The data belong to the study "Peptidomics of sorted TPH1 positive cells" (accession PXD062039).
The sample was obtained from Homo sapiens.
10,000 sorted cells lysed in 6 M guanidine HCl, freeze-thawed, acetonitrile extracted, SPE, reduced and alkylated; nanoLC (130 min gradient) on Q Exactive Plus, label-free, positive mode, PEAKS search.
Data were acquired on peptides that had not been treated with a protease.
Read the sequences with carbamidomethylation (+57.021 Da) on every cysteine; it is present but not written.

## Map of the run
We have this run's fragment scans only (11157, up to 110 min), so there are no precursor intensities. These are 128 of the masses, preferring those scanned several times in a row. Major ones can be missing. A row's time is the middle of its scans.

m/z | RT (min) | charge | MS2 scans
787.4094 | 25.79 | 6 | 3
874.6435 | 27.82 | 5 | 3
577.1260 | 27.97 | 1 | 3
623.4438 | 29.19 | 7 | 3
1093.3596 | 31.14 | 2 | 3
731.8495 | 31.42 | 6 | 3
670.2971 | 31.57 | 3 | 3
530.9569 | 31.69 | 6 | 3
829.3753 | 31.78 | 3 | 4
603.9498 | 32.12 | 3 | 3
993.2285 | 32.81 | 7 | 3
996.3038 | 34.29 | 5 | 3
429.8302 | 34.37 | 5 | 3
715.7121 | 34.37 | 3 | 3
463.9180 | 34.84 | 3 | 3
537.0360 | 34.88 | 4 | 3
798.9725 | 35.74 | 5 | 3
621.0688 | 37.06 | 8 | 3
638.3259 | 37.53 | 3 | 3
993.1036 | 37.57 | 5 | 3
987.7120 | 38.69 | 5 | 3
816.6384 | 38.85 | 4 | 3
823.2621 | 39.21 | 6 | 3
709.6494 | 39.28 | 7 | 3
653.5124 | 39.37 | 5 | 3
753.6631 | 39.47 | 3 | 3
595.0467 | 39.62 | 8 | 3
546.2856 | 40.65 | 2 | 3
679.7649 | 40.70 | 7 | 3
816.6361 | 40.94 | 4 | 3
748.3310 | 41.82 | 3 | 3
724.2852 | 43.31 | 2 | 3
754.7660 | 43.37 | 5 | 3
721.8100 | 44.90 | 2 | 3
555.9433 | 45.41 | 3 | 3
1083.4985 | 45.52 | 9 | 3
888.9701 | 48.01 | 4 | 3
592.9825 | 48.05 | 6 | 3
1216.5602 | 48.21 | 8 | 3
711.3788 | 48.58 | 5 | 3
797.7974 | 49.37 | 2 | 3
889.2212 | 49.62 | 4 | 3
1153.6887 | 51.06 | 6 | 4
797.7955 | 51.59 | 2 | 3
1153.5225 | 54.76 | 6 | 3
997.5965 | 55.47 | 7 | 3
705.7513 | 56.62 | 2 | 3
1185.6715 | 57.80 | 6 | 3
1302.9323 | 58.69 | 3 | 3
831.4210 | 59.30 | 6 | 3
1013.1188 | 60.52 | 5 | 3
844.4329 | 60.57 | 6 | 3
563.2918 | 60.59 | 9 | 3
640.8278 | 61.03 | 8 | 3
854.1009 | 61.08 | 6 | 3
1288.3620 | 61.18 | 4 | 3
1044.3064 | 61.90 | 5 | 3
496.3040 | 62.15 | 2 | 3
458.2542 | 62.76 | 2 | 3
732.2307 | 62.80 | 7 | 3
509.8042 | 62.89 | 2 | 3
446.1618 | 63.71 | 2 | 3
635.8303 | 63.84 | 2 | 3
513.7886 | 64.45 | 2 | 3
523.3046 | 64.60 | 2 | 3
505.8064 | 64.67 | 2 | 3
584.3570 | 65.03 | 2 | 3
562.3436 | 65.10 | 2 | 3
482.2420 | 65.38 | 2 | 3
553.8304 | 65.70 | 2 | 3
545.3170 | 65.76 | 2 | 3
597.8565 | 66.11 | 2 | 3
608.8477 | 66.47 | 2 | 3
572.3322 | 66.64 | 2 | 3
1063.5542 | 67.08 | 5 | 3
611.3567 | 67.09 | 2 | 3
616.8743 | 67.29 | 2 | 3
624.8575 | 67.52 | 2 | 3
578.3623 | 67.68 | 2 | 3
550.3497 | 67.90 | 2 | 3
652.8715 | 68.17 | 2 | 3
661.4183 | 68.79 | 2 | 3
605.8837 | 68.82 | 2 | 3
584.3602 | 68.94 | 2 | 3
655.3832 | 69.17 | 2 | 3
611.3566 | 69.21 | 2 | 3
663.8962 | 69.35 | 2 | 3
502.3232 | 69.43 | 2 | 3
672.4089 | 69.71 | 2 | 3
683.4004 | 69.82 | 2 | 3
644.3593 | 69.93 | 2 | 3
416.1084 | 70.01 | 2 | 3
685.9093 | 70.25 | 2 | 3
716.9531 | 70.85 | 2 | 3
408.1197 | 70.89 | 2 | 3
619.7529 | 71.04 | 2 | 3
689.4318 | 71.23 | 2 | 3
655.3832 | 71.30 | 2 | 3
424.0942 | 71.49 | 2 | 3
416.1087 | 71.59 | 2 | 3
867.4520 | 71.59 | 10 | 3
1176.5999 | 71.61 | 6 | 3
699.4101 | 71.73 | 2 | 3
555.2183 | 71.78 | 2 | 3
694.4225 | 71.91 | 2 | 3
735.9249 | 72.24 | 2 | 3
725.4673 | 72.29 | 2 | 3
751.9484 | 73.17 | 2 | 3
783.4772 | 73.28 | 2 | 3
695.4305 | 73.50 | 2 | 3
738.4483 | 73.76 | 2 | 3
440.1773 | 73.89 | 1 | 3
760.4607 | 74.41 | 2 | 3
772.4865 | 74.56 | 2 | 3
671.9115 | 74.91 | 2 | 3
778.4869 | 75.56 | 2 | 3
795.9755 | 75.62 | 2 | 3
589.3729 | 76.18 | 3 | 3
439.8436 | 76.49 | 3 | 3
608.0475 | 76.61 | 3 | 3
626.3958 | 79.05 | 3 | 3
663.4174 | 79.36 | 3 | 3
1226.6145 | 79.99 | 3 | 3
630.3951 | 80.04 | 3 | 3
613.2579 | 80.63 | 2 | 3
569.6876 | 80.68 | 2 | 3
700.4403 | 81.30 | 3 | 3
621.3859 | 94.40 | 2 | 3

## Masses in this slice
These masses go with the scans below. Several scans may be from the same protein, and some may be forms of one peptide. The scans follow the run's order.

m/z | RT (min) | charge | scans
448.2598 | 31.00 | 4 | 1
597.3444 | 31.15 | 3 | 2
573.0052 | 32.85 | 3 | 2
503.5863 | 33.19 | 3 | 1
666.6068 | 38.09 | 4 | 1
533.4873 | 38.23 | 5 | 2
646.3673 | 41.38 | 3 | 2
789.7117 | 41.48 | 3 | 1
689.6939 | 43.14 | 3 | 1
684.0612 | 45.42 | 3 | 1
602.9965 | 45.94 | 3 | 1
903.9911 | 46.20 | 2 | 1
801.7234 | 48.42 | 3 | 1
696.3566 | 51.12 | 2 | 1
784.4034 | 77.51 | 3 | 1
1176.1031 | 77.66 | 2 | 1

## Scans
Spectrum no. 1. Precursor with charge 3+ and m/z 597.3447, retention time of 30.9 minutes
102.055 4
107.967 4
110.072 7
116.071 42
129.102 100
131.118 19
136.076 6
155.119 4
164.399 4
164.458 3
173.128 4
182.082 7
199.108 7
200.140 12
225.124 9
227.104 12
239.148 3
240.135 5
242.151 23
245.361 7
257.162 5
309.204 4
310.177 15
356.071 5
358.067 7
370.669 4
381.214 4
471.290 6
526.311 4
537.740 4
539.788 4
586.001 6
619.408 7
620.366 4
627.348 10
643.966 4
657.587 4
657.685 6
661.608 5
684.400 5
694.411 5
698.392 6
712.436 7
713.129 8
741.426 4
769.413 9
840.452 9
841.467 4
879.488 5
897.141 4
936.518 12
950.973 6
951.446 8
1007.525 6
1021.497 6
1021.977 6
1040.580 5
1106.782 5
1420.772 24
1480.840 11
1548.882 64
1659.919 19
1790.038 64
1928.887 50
Ion assignments:
- y1+ +Y, 182.082
- y2+ +K, 310.177
- y3+ +A, 381.214
- y7+, 879.488
- y8+ +G, 936.518
- y14+, 1420.772
- y15+ +K, 1548.882
- b2+ +LQ, 242.151
- b7+, 712.436
- b15+, 1480.840
- y16-NH3+, 1659.919
- b2-NH3+, 225.124
- internal AGK, 257.162
- imm E, 102.055
- imm Y, 136.076
Match: LQKSLAAAAGKQELAKY (confidence 99%)
Source protein: Somatostatin (SST, P61278)

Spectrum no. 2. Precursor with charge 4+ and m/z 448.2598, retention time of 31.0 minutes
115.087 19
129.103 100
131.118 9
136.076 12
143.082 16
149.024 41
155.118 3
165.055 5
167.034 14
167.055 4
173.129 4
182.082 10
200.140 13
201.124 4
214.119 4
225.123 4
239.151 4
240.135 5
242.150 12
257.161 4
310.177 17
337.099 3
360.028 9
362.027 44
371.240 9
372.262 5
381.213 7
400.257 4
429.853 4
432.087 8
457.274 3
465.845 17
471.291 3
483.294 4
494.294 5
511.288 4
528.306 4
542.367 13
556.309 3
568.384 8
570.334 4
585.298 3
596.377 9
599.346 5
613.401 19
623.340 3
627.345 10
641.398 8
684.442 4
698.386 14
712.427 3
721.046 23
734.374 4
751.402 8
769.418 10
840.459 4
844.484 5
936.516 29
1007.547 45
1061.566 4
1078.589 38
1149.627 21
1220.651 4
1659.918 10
Same neutral mass as scan 1, at another charge and at about the same time. Recurring here: scan 1's b2+, b7+, y1+, y2+, y3+ and y8+.
Ion assignments:
- y1+ +Y, 182.082
- y2+ +K, 310.177
- y3+ +A, 381.213
- y4+ +L, 494.294
- y5+ +E, 623.340
- y6+ +Q, 751.402
- y8+ +GK, 936.516
- y9+ +A, 1007.547
- y10+ +A, 1078.589
- y11+ +A, 1149.627
- y12+ +A, 1220.651
- b2+ +LQ, 242.150
- b4+ +KS, 457.274
- b6+ +LA, 641.398
- b7+ +A, 712.427
- y6-NH3+, 734.374
- y10-NH3+, 1061.566
- y16-NH3+, 1659.918
- b2-NH3+, 225.123
- a6+, 613.401
- a7+, 684.442
- internal AAA, 214.119
- internal AGK, 257.161
- internal KSLA, 400.257
- imm Y, 136.076
Match: LQKSLAAAAGKQELAKY (confidence 99%)
Source protein: Somatostatin (SST, P61278)

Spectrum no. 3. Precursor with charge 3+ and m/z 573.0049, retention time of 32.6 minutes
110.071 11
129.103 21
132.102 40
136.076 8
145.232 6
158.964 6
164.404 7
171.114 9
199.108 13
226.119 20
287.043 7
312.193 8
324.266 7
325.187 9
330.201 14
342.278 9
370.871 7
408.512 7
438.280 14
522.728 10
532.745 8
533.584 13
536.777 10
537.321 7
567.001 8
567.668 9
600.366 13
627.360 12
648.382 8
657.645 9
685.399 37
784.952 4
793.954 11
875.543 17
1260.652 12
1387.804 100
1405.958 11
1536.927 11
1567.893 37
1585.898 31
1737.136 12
Ion assignments:
- y1+ +L, 132.102
- y3+ +PT, 330.201
- b5+, 648.382
- b7+ +KV, 875.543
- b7++, 438.280
- b10++ +PQV, 600.366
- b12+ +ST, 1387.804
- b14+ +PT, 1585.898
- y3-H2O+, 312.193
- b12-H2O++, 685.399
- b14-H2O+, 1567.893
- b14-NH3++, 784.952
- prec-H2O+++, 567.001
- internal TP-CO, 171.114
- internal TP, 199.108
- internal PQ, 226.119
- internal VPQ, 325.187
- imm Y, 136.076
Match: VRYTKKVPQVSTPTL (confidence 90%)
Source protein: Albumin (ALB, P02768)

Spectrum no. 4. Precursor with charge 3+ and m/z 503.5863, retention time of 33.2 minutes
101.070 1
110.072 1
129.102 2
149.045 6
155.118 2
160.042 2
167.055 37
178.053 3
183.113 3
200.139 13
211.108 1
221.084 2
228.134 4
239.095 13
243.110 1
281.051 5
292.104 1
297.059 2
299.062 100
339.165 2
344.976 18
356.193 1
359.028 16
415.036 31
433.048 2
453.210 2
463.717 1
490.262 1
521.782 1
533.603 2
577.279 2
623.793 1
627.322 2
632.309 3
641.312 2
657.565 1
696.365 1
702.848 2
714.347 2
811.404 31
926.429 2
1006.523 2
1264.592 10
Ion assignments:
- y4+, 490.262
- y5+ +H, 627.322
- y6+ +S, 714.347
- y7+ +P, 811.404
- y8+ +D, 926.429
- y8++, 463.717
- y10++ +NL, 577.279
- y11++ +Q, 641.312
- b2+ +NL, 228.134
- b3+ +Q, 356.193
- y11-NH3+, 1264.592
- y11-H2O++, 632.309
- b2-NH3+, 211.108
- b3-NH3+, 339.165
- b4-NH3+, 453.210
- a2+, 200.139
- imm Q, 101.070
- imm H, 110.072
Match: NLQNLDPSHRISD (confidence 99%)
Source protein: Cholecystokinin (CCK, P06307)

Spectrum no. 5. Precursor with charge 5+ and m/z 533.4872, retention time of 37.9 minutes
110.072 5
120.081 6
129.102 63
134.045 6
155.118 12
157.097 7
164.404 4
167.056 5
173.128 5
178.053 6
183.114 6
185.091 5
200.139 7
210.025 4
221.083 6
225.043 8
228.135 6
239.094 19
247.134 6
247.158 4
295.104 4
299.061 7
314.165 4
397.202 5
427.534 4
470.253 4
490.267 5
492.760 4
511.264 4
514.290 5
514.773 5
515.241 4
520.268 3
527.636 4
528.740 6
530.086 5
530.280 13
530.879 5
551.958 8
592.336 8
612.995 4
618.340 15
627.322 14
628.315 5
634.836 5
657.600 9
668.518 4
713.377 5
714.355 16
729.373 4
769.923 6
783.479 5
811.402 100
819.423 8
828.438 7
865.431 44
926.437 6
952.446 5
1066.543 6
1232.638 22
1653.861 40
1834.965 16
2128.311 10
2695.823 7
Against scan 4, the neutral mass is about 1154.66 Da heavier. Recurring here: scan 4's y4+, y5+, y6+, y7+ and y8+.
Ion assignments:
- y1+ +D, 134.045
- y4+ +RIS, 490.267
- y5+ +H, 627.322
- y5++, 314.165
- y6+ +S, 714.355
- y7+ +P, 811.402
- y8+ +D, 926.437
- y9++ +L, 520.268
- y22++, 1232.638
- b2+ +KA, 200.139
- b10++, 514.290
- b17+++, 618.340
- y7-H2O++, 397.202
- y9-H2O++, 511.264
- b2-NH3+, 183.114
- prec-NH3^5, 530.086
- imm H, 110.072
Match: KAPSGRMSIVKNLQNLDPSHRISD (confidence 90%)
Source protein: Cholecystokinin (CCK, P06307)

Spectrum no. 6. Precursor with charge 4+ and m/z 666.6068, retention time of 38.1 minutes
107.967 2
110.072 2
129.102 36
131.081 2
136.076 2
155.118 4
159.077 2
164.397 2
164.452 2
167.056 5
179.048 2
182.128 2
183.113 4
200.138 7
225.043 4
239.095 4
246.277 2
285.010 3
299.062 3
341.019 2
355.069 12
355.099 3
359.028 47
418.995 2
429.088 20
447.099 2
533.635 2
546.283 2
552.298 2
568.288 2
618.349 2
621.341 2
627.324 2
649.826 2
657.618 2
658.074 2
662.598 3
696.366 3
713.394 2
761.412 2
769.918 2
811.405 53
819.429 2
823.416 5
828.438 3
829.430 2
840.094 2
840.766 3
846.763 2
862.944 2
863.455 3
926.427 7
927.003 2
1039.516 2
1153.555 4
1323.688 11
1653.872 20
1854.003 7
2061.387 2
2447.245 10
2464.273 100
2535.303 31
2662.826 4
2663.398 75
Same neutral mass as scan 5, at another charge and at about the same time. Shared peaks include scan 5's b2+, y5+, y7+ and y8+.
Ion assignments:
- y5+, 627.324
- y7+ +PS, 811.405
- y8+ +D, 926.427
- y9+ +L, 1039.516
- y10+ +N, 1153.555
- y14+++, 546.283
- y22+, 2464.273
- y23+ +A, 2535.303
- b2+ +KA, 200.138
- b17++, 927.003
- y22-NH3+, 2447.245
- b2-H2O+, 182.128
- b2-NH3+, 183.113
- prec+, 2663.398
- imm H, 110.072
Match: KAPSGRMSIVKNLQNLDPSHRISD (confidence 90%)
Source protein: Cholecystokinin (CCK, P06307)

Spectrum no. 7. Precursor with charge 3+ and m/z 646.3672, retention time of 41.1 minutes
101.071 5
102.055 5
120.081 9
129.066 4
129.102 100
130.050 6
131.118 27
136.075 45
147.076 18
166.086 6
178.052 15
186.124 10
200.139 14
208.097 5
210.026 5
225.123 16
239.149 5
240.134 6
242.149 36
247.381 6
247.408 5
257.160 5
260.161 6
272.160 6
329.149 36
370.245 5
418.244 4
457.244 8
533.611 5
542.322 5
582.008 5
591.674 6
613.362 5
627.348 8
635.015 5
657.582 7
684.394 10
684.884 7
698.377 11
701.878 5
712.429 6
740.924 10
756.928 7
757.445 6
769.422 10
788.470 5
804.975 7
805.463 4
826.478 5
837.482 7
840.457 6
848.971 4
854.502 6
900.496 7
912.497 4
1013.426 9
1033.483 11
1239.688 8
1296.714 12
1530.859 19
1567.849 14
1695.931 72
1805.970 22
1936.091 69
Relative to scan 1, the neutral mass is about 147.07 Da heavier. Shared peaks include scan 1's b2+ and b7+. Moved by the same mass: that scan's y1+ to 329.149 (y2+ here), y2+ to 457.244 (y3+ here), y14+ to 1567.849 (y15+ here), y15+ to 1695.931 (y16+ here).
Ion assignments:
- y1+ +F, 166.086
- y2+ +Y, 329.149
- y3+ +K, 457.244
- y15+, 1567.849
- y16+ +K, 1695.931
- y17++ +Q, 912.497
- b2+ +LQ, 242.149
- b3+ +K, 370.245
- b7+, 712.429
- b9+ +AA, 854.502
- b13+, 1296.714
- b15++ +LA, 740.924
- b16++ +K, 804.975
- y17-H2O+, 1805.970
- b2-NH3+, 225.123
- b9-NH3+, 837.482
- internal AGK, 257.160
- internal SLA, 272.160
- imm Q, 101.071
- imm E, 102.055
- imm F, 120.081
- imm Y, 136.075
Match: LQKSLAAAAGKQELAKYF (confidence 98%)
Source protein: Somatostatin (SST, P61278)

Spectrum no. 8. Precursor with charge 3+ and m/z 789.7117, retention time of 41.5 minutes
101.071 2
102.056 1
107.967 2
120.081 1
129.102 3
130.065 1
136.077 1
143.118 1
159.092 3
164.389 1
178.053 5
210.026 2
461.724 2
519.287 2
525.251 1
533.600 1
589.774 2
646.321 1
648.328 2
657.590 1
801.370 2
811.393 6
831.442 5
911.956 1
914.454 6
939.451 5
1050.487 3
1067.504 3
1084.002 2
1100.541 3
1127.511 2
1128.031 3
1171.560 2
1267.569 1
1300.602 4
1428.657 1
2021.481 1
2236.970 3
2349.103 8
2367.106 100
Ion assignments:
- y4+, 519.287
- y5+ +E, 648.328
- y6+ +Y, 811.393
- y7+ +Q, 939.451
- y8+ +Q, 1067.504
- y10+ +AE, 1267.569
- y17++, 1084.002
- y18++ +S, 1127.511
- b7+, 801.370
- b8+ +I, 914.454
- b9+ +W, 1100.541
- b10+ +A, 1171.560
- b11+ +E, 1300.602
- b12+ +Q, 1428.657
- y8-NH3+, 1050.487
- y8-H2O++, 525.251
- y9-H2O++, 589.774
- y18-NH3+, 2236.970
- prec+, 2367.106
- imm Q, 101.071
- imm E, 102.056
- imm Y, 136.077
- imm W, 159.092
Match: LSDDDRVIWAEQQYEKERS (confidence 99%)
Source protein: Neuroendocrine convertase 1 (PCSK1, P29120)

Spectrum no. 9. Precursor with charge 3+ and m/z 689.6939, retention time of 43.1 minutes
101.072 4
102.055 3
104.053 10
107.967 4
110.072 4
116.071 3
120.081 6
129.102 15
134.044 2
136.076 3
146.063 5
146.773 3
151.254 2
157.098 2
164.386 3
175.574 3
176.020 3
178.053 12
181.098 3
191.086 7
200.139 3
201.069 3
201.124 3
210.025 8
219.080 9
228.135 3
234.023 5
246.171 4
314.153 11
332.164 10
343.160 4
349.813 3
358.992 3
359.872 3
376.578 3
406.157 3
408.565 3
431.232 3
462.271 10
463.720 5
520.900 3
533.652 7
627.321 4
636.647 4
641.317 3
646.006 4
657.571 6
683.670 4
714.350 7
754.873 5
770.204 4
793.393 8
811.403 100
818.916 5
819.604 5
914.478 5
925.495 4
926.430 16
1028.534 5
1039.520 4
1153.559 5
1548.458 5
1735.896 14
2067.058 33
Relative to scan 4, the neutral mass is about 558.32 Da heavier. The peaks in common include scan 4's y5+, y6+, y7+, y8+, y8++ and y11++.
Ion assignments:
- y1+ +D, 134.044
- y5+, 627.321
- y6+ +S, 714.350
- y7+ +P, 811.403
- y8+ +D, 926.430
- y8++, 463.720
- y9+ +L, 1039.520
- y10+ +N, 1153.559
- y11++ +Q, 641.317
- y13++ +NL, 754.873
- y14++ +K, 818.916
- y15+ +V, 1735.896
- b2+ +MS, 219.080
- b3+ +I, 332.164
- b4+ +V, 431.232
- y7-H2O+, 793.393
- b2-H2O+, 201.069
- b3-H2O+, 314.153
- a2+, 191.086
- prec+, 2067.058
- internal NL-CO, 200.139
- internal SI, 201.124
- internal NL, 228.135
- internal NLD, 343.160
- imm Q, 101.072
- imm M, 104.053
- imm H, 110.072
Match: MSIVKNLQNLDPSHRISD (confidence 99%)
Source protein: Cholecystokinin (CCK, P06307)

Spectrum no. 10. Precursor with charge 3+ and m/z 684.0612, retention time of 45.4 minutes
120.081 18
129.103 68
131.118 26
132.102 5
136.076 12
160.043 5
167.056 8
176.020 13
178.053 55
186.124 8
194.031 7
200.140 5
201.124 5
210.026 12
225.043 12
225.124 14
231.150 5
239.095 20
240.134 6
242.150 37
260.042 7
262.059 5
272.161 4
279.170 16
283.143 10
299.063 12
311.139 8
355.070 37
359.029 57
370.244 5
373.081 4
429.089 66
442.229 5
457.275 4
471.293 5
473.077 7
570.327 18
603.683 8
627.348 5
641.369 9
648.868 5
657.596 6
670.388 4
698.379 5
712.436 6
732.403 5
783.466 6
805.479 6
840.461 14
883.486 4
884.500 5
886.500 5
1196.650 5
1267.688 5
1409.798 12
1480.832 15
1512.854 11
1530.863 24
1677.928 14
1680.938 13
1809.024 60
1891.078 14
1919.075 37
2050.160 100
Against scan 7, the neutral mass is about 113.08 Da heavier. Shared peaks include scan 7's b2+, b3+ and b7+. Moved by the same mass: that scan's b13+ to 1409.798 (b14+ here), y1+ to 279.170 (y2+ here), y2+ to 442.229 (y3+ here), y3+ to 570.327 (y4+ here), y15+ to 1680.938 (y16+ here).
Ion assignments:
- y1+ +L, 132.102
- y2+ +F, 279.170
- y3+ +Y, 442.229
- y4+ +K, 570.327
- y5+ +A, 641.369
- y7+ +EL, 883.486
- y10+ +GKQ, 1196.650
- y11+ +A, 1267.688
- y16+, 1680.938
- y17+ +K, 1809.024
- y17+++, 603.683
- b2+ +LQ, 242.150
- b3+ +K, 370.244
- b4+ +S, 457.275
- b7+ +LAA, 712.436
- b8+ +A, 783.466
- b13++, 648.868
- b14+ +L, 1409.798
- b15+ +A, 1480.832
- b17++ +KY, 886.500
- b18+ +F, 1919.075
- b2-NH3+, 225.124
- b15-NH3++, 732.403
- a18+, 1891.078
- prec+, 2050.160
- internal SLA, 272.161
- imm F, 120.081
- imm Y, 136.076
Match: LQKSLAAAAGKQELAKYFL (confidence 99%)
Source protein: Somatostatin (SST, P61278)

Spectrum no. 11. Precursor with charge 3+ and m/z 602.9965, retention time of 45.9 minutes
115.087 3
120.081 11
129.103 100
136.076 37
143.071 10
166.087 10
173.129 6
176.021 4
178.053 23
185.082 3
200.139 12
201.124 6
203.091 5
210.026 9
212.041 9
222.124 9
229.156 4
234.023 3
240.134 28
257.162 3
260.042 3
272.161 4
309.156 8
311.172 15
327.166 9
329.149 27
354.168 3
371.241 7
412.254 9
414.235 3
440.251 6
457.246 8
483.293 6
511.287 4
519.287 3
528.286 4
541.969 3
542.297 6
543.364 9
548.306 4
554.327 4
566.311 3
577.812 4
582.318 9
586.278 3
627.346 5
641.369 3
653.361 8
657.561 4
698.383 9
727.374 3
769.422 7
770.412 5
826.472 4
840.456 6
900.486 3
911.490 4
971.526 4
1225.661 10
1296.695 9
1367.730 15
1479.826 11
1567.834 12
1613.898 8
Compared with scan 7, this peptide measures about 130.11 Da lighter. The peaks in common include scan 7's y1+, y2+, y3+ and y15+. Shifted by that mass: scan 7's b3+ to 240.134 (b2+ here), b7+ to 582.318 (b6+ here).
Ion assignments:
- y1+ +F, 166.087
- y2+ +Y, 329.149
- y3+ +K, 457.246
- y4+ +A, 528.286
- y5+ +L, 641.369
- y6+ +E, 770.412
- y9++ +GKQ, 542.297
- y10++ +A, 577.812
- y11+ +A, 1225.661
- y12+ +A, 1296.695
- y13+ +A, 1367.730
- y15+ +SL, 1567.834
- b2+ +[Gln->pyro-Glu]-QK, 240.134
- b3+ +S, 327.166
- b4+ +L, 440.251
- b5+ +A, 511.287
- b6+ +A, 582.318
- b7+ +A, 653.361
- b11++, 519.287
- b2-H2O+, 222.124
- b3-H2O+, 309.156
- a4+, 412.254
- a5+, 483.293
- a6+, 554.327
- internal SL-CO, 173.129
- internal AK, 200.139
- internal SL, 201.124
- internal KQ, 257.162
- internal SLA, 272.161
- imm F, 120.081
- imm Y, 136.076
Match: [Gln->pyro-Glu]-QKSLAAAAGKQELAKYF (confidence 99%)
Source protein: Somatostatin (SST, P61278)

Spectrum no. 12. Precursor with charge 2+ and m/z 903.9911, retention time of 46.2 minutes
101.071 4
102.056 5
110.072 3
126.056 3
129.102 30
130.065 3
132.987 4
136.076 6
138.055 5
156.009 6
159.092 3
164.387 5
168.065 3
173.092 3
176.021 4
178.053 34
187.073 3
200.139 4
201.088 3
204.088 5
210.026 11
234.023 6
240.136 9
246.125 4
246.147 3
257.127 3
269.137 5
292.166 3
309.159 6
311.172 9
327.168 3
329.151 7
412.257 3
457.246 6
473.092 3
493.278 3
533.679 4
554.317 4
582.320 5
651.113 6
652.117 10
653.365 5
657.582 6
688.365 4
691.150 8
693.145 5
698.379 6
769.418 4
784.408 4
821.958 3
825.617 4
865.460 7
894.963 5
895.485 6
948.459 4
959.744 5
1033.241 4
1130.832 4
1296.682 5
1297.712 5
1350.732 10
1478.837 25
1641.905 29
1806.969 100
The same neutral mass as scan 11, in a different charge state and at about the same time. Recurring here: scan 11's b2+, b3+, b7+, y2+ and y3+.
Ion assignments:
- y2+ +YF, 329.151
- y3+ +K, 457.246
- b2+ +[Gln->pyro-Glu]-QK, 240.136
- b3+ +S, 327.168
- b7+, 653.365
- b14+, 1350.732
- b15+ +K, 1478.837
- b16+ +Y, 1641.905
- b3-H2O+, 309.159
- b5-H2O+, 493.278
- prec-NH3++, 895.485
- imm Q, 101.071
- imm E, 102.056
- imm Y, 136.076
Match: [Gln->pyro-Glu]-QKSLAAAAGKQELAKYF (confidence 99%)
Source protein: Somatostatin (SST, P61278)

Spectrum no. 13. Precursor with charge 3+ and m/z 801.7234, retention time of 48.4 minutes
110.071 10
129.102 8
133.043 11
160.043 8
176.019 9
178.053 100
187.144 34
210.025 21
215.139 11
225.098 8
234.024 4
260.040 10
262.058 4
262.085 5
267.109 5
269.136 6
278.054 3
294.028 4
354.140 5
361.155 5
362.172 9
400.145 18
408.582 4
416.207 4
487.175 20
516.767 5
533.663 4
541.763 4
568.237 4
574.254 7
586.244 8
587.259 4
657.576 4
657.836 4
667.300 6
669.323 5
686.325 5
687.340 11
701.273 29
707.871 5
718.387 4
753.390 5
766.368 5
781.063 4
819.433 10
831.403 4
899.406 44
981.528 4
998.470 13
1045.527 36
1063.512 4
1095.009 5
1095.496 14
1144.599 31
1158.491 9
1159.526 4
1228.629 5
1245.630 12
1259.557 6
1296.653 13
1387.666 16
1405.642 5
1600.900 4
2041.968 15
Ion assignments:
- y3+ +HED, 400.145
- y4+ +S, 487.175
- y5+ +V, 586.244
- y6+ +D, 701.273
- y8+ +VV, 899.406
- y9+ +V, 998.470
- y10+ +C, 1158.491
- y11+ +T, 1259.557
- y18+, 2041.968
- y19++ +M[Oxidation], 1095.009
- b2+ +TL, 215.139
- b3+ +M[Oxidation], 362.172
- b6+ +ISR, 718.387
- b7+ +T, 819.433
- b9+ +PE, 1045.527
- b10+ +V, 1144.599
- b11+ +T, 1245.630
- y5-H2O+, 568.237
- b9-CH4SO+, 981.528
- b11-NH3+, 1228.629
- b12-H2O+, 1387.666
- a2+, 187.144
- internal SH, 225.098
- internal TC, 262.085
- internal HE, 267.109
- internal SHE, 354.140
- imm H, 110.071
- imm C(cam), 133.043
Match: TLM[Oxidation]ISRTPEVTCVVVDVSHED (confidence 99%)
Source protein: Immunoglobulin gamma-1 heavy chain (P0DOX5) (or a close relative)

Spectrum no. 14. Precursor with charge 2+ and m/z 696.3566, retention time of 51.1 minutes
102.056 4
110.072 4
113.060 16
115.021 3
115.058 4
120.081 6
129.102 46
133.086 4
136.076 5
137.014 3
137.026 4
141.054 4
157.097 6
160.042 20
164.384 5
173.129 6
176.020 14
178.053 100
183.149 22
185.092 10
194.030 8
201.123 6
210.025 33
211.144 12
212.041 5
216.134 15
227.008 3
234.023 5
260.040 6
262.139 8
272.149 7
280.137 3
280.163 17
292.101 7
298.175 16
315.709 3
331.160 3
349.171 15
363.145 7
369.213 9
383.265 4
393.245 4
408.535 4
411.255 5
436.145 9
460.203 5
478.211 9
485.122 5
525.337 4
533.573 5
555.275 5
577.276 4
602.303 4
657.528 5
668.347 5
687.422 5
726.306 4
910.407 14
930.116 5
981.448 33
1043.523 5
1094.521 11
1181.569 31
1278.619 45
Ion assignments:
- y2+ +KD, 262.139
- y3+ +S, 349.171
- y4+ +E, 478.211
- y5+ +V, 577.276
- y8+ +ADF, 910.407
- y9+ +A, 981.448
- y10+ +L, 1094.521
- y11+ +S, 1181.569
- y12+ +P, 1278.619
- b2+ +LP, 211.144
- b3+ +S, 298.175
- b4+ +L, 411.255
- b10+, 1043.523
- y3-H2O+, 331.160
- y4-H2O+, 460.203
- b3-H2O+, 280.163
- b4-H2O+, 393.245
- a2+, 183.149
- a4+, 383.265
- internal PSLA, 369.213
- internal PSLAAD, 555.275
- imm E, 102.056
- imm F, 120.081
Match: LPSLAADFVESKD (confidence 99%)
Source protein: Albumin (ALB, P02768)

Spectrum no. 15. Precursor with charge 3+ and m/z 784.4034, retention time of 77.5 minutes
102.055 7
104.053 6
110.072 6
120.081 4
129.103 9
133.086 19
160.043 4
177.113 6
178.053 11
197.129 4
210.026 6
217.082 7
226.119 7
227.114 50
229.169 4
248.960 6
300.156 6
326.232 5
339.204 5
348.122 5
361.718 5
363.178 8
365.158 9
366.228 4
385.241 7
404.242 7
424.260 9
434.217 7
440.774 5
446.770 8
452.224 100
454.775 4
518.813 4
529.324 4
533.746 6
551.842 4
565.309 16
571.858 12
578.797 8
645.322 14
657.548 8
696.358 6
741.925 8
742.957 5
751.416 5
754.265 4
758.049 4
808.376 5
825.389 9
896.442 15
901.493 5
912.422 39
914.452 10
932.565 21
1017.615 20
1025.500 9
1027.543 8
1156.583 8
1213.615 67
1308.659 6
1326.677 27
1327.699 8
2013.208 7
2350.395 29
Ion assignments:
- y2+ +HA, 227.114
- y4+ +PQ, 452.224
- y5+ +L, 565.309
- y7+ +EM, 825.389
- y8+ +S, 912.422
- y9+ +L, 1025.500
- b5+, 645.322
- b8+ +PAT, 914.452
- b9+ +L, 1027.543
- b10+ +E, 1156.583
- b10++, 578.797
- b11+ +G, 1213.615
- b12+ +L, 1326.677
- b6-NH3++, 363.178
- b8-H2O+, 896.442
- a2+, 197.129
- internal SE, 217.082
- internal PQ, 226.119
- internal LEG, 300.156
- internal LPQ, 339.204
- internal SEM, 348.122
- imm E, 102.055
- imm M, 104.053
- imm H, 110.072
Match: [Gln->pyro-Glu]-QLEKYPATLEGLLSEMLPQHA (confidence 99%)
Source protein: Promotilin (MLN, P12872)

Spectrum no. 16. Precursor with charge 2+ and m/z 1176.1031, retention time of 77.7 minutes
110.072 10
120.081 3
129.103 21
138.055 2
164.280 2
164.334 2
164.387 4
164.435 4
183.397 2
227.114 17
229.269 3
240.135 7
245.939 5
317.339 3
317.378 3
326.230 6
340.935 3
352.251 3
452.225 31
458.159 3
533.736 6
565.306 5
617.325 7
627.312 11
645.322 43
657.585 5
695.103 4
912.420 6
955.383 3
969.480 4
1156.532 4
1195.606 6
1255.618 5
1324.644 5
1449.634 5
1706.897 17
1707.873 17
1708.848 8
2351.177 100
The same neutral mass as scan 15, in a different charge state and at about the same time. Recurring here: that scan's b5+, y2+, y4+, y5+ and y8+.
Ion assignments:
- y2+ +HA, 227.114
- y4+ +PQ, 452.225
- y5+ +L, 565.306
- y8+ +SEM, 912.420
- y11+ +GLL, 1195.606
- y12+ +E, 1324.644
- y16+, 1706.897
- b5+, 645.322
- b5-H2O+, 627.312
- a5+, 617.325
- prec+, 2351.177
- imm H, 110.072
Match: [Gln->pyro-Glu]-QLEKYPATLEGLLSEMLPQHA (confidence 90%)
Source protein: Promotilin (MLN, P12872)

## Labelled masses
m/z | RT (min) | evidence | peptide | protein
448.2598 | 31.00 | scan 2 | LQKSLAAAAGKQELAKY | SST
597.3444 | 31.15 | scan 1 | LQKSLAAAAGKQELAKY | SST
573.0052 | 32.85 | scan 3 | VRYTKKVPQVSTPTL | ALB
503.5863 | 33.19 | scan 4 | NLQNLDPSHRISD | CCK
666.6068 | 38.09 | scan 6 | KAPSGRMSIVKNLQNLDPSHRISD | CCK
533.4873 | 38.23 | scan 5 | KAPSGRMSIVKNLQNLDPSHRISD | CCK
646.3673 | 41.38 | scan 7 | LQKSLAAAAGKQELAKYF | SST
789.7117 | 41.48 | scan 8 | LSDDDRVIWAEQQYEKERS | PCSK1
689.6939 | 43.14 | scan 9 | MSIVKNLQNLDPSHRISD | CCK
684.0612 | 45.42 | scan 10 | LQKSLAAAAGKQELAKYFL | SST
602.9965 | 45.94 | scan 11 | [Gln->pyro-Glu]-QKSLAAAAGKQELAKYF | SST
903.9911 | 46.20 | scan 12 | [Gln->pyro-Glu]-QKSLAAAAGKQELAKYF | SST
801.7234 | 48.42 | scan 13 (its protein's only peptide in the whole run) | TLM[Oxidation]ISRTPEVTCVVVDVSHED | Immunoglobulin gamma-1 heavy chain (P0DOX5) (or a close relative) (rests on one peptide)
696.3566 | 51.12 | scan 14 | LPSLAADFVESKD | ALB
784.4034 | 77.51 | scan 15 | [Gln->pyro-Glu]-QLEKYPATLEGLLSEMLPQHA | MLN
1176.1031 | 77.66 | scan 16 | [Gln->pyro-Glu]-QLEKYPATLEGLLSEMLPQHA | MLN

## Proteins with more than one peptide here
- Scans 1, 2, 7, 10, 11 and 12: 4 peptides of Somatostatin (SST, P61278). These scans cover residues 35-53 of its 116 residues.
- Scans 3 and 14: 2 peptides of Albumin (ALB, P02768). These scans cover residues 326-338 and 433-447 of its 609 residues.
- Scans 4, 5, 6 and 9: 3 peptides of Cholecystokinin (CCK, P06307). These scans cover residues 71-94 of its 115 residues.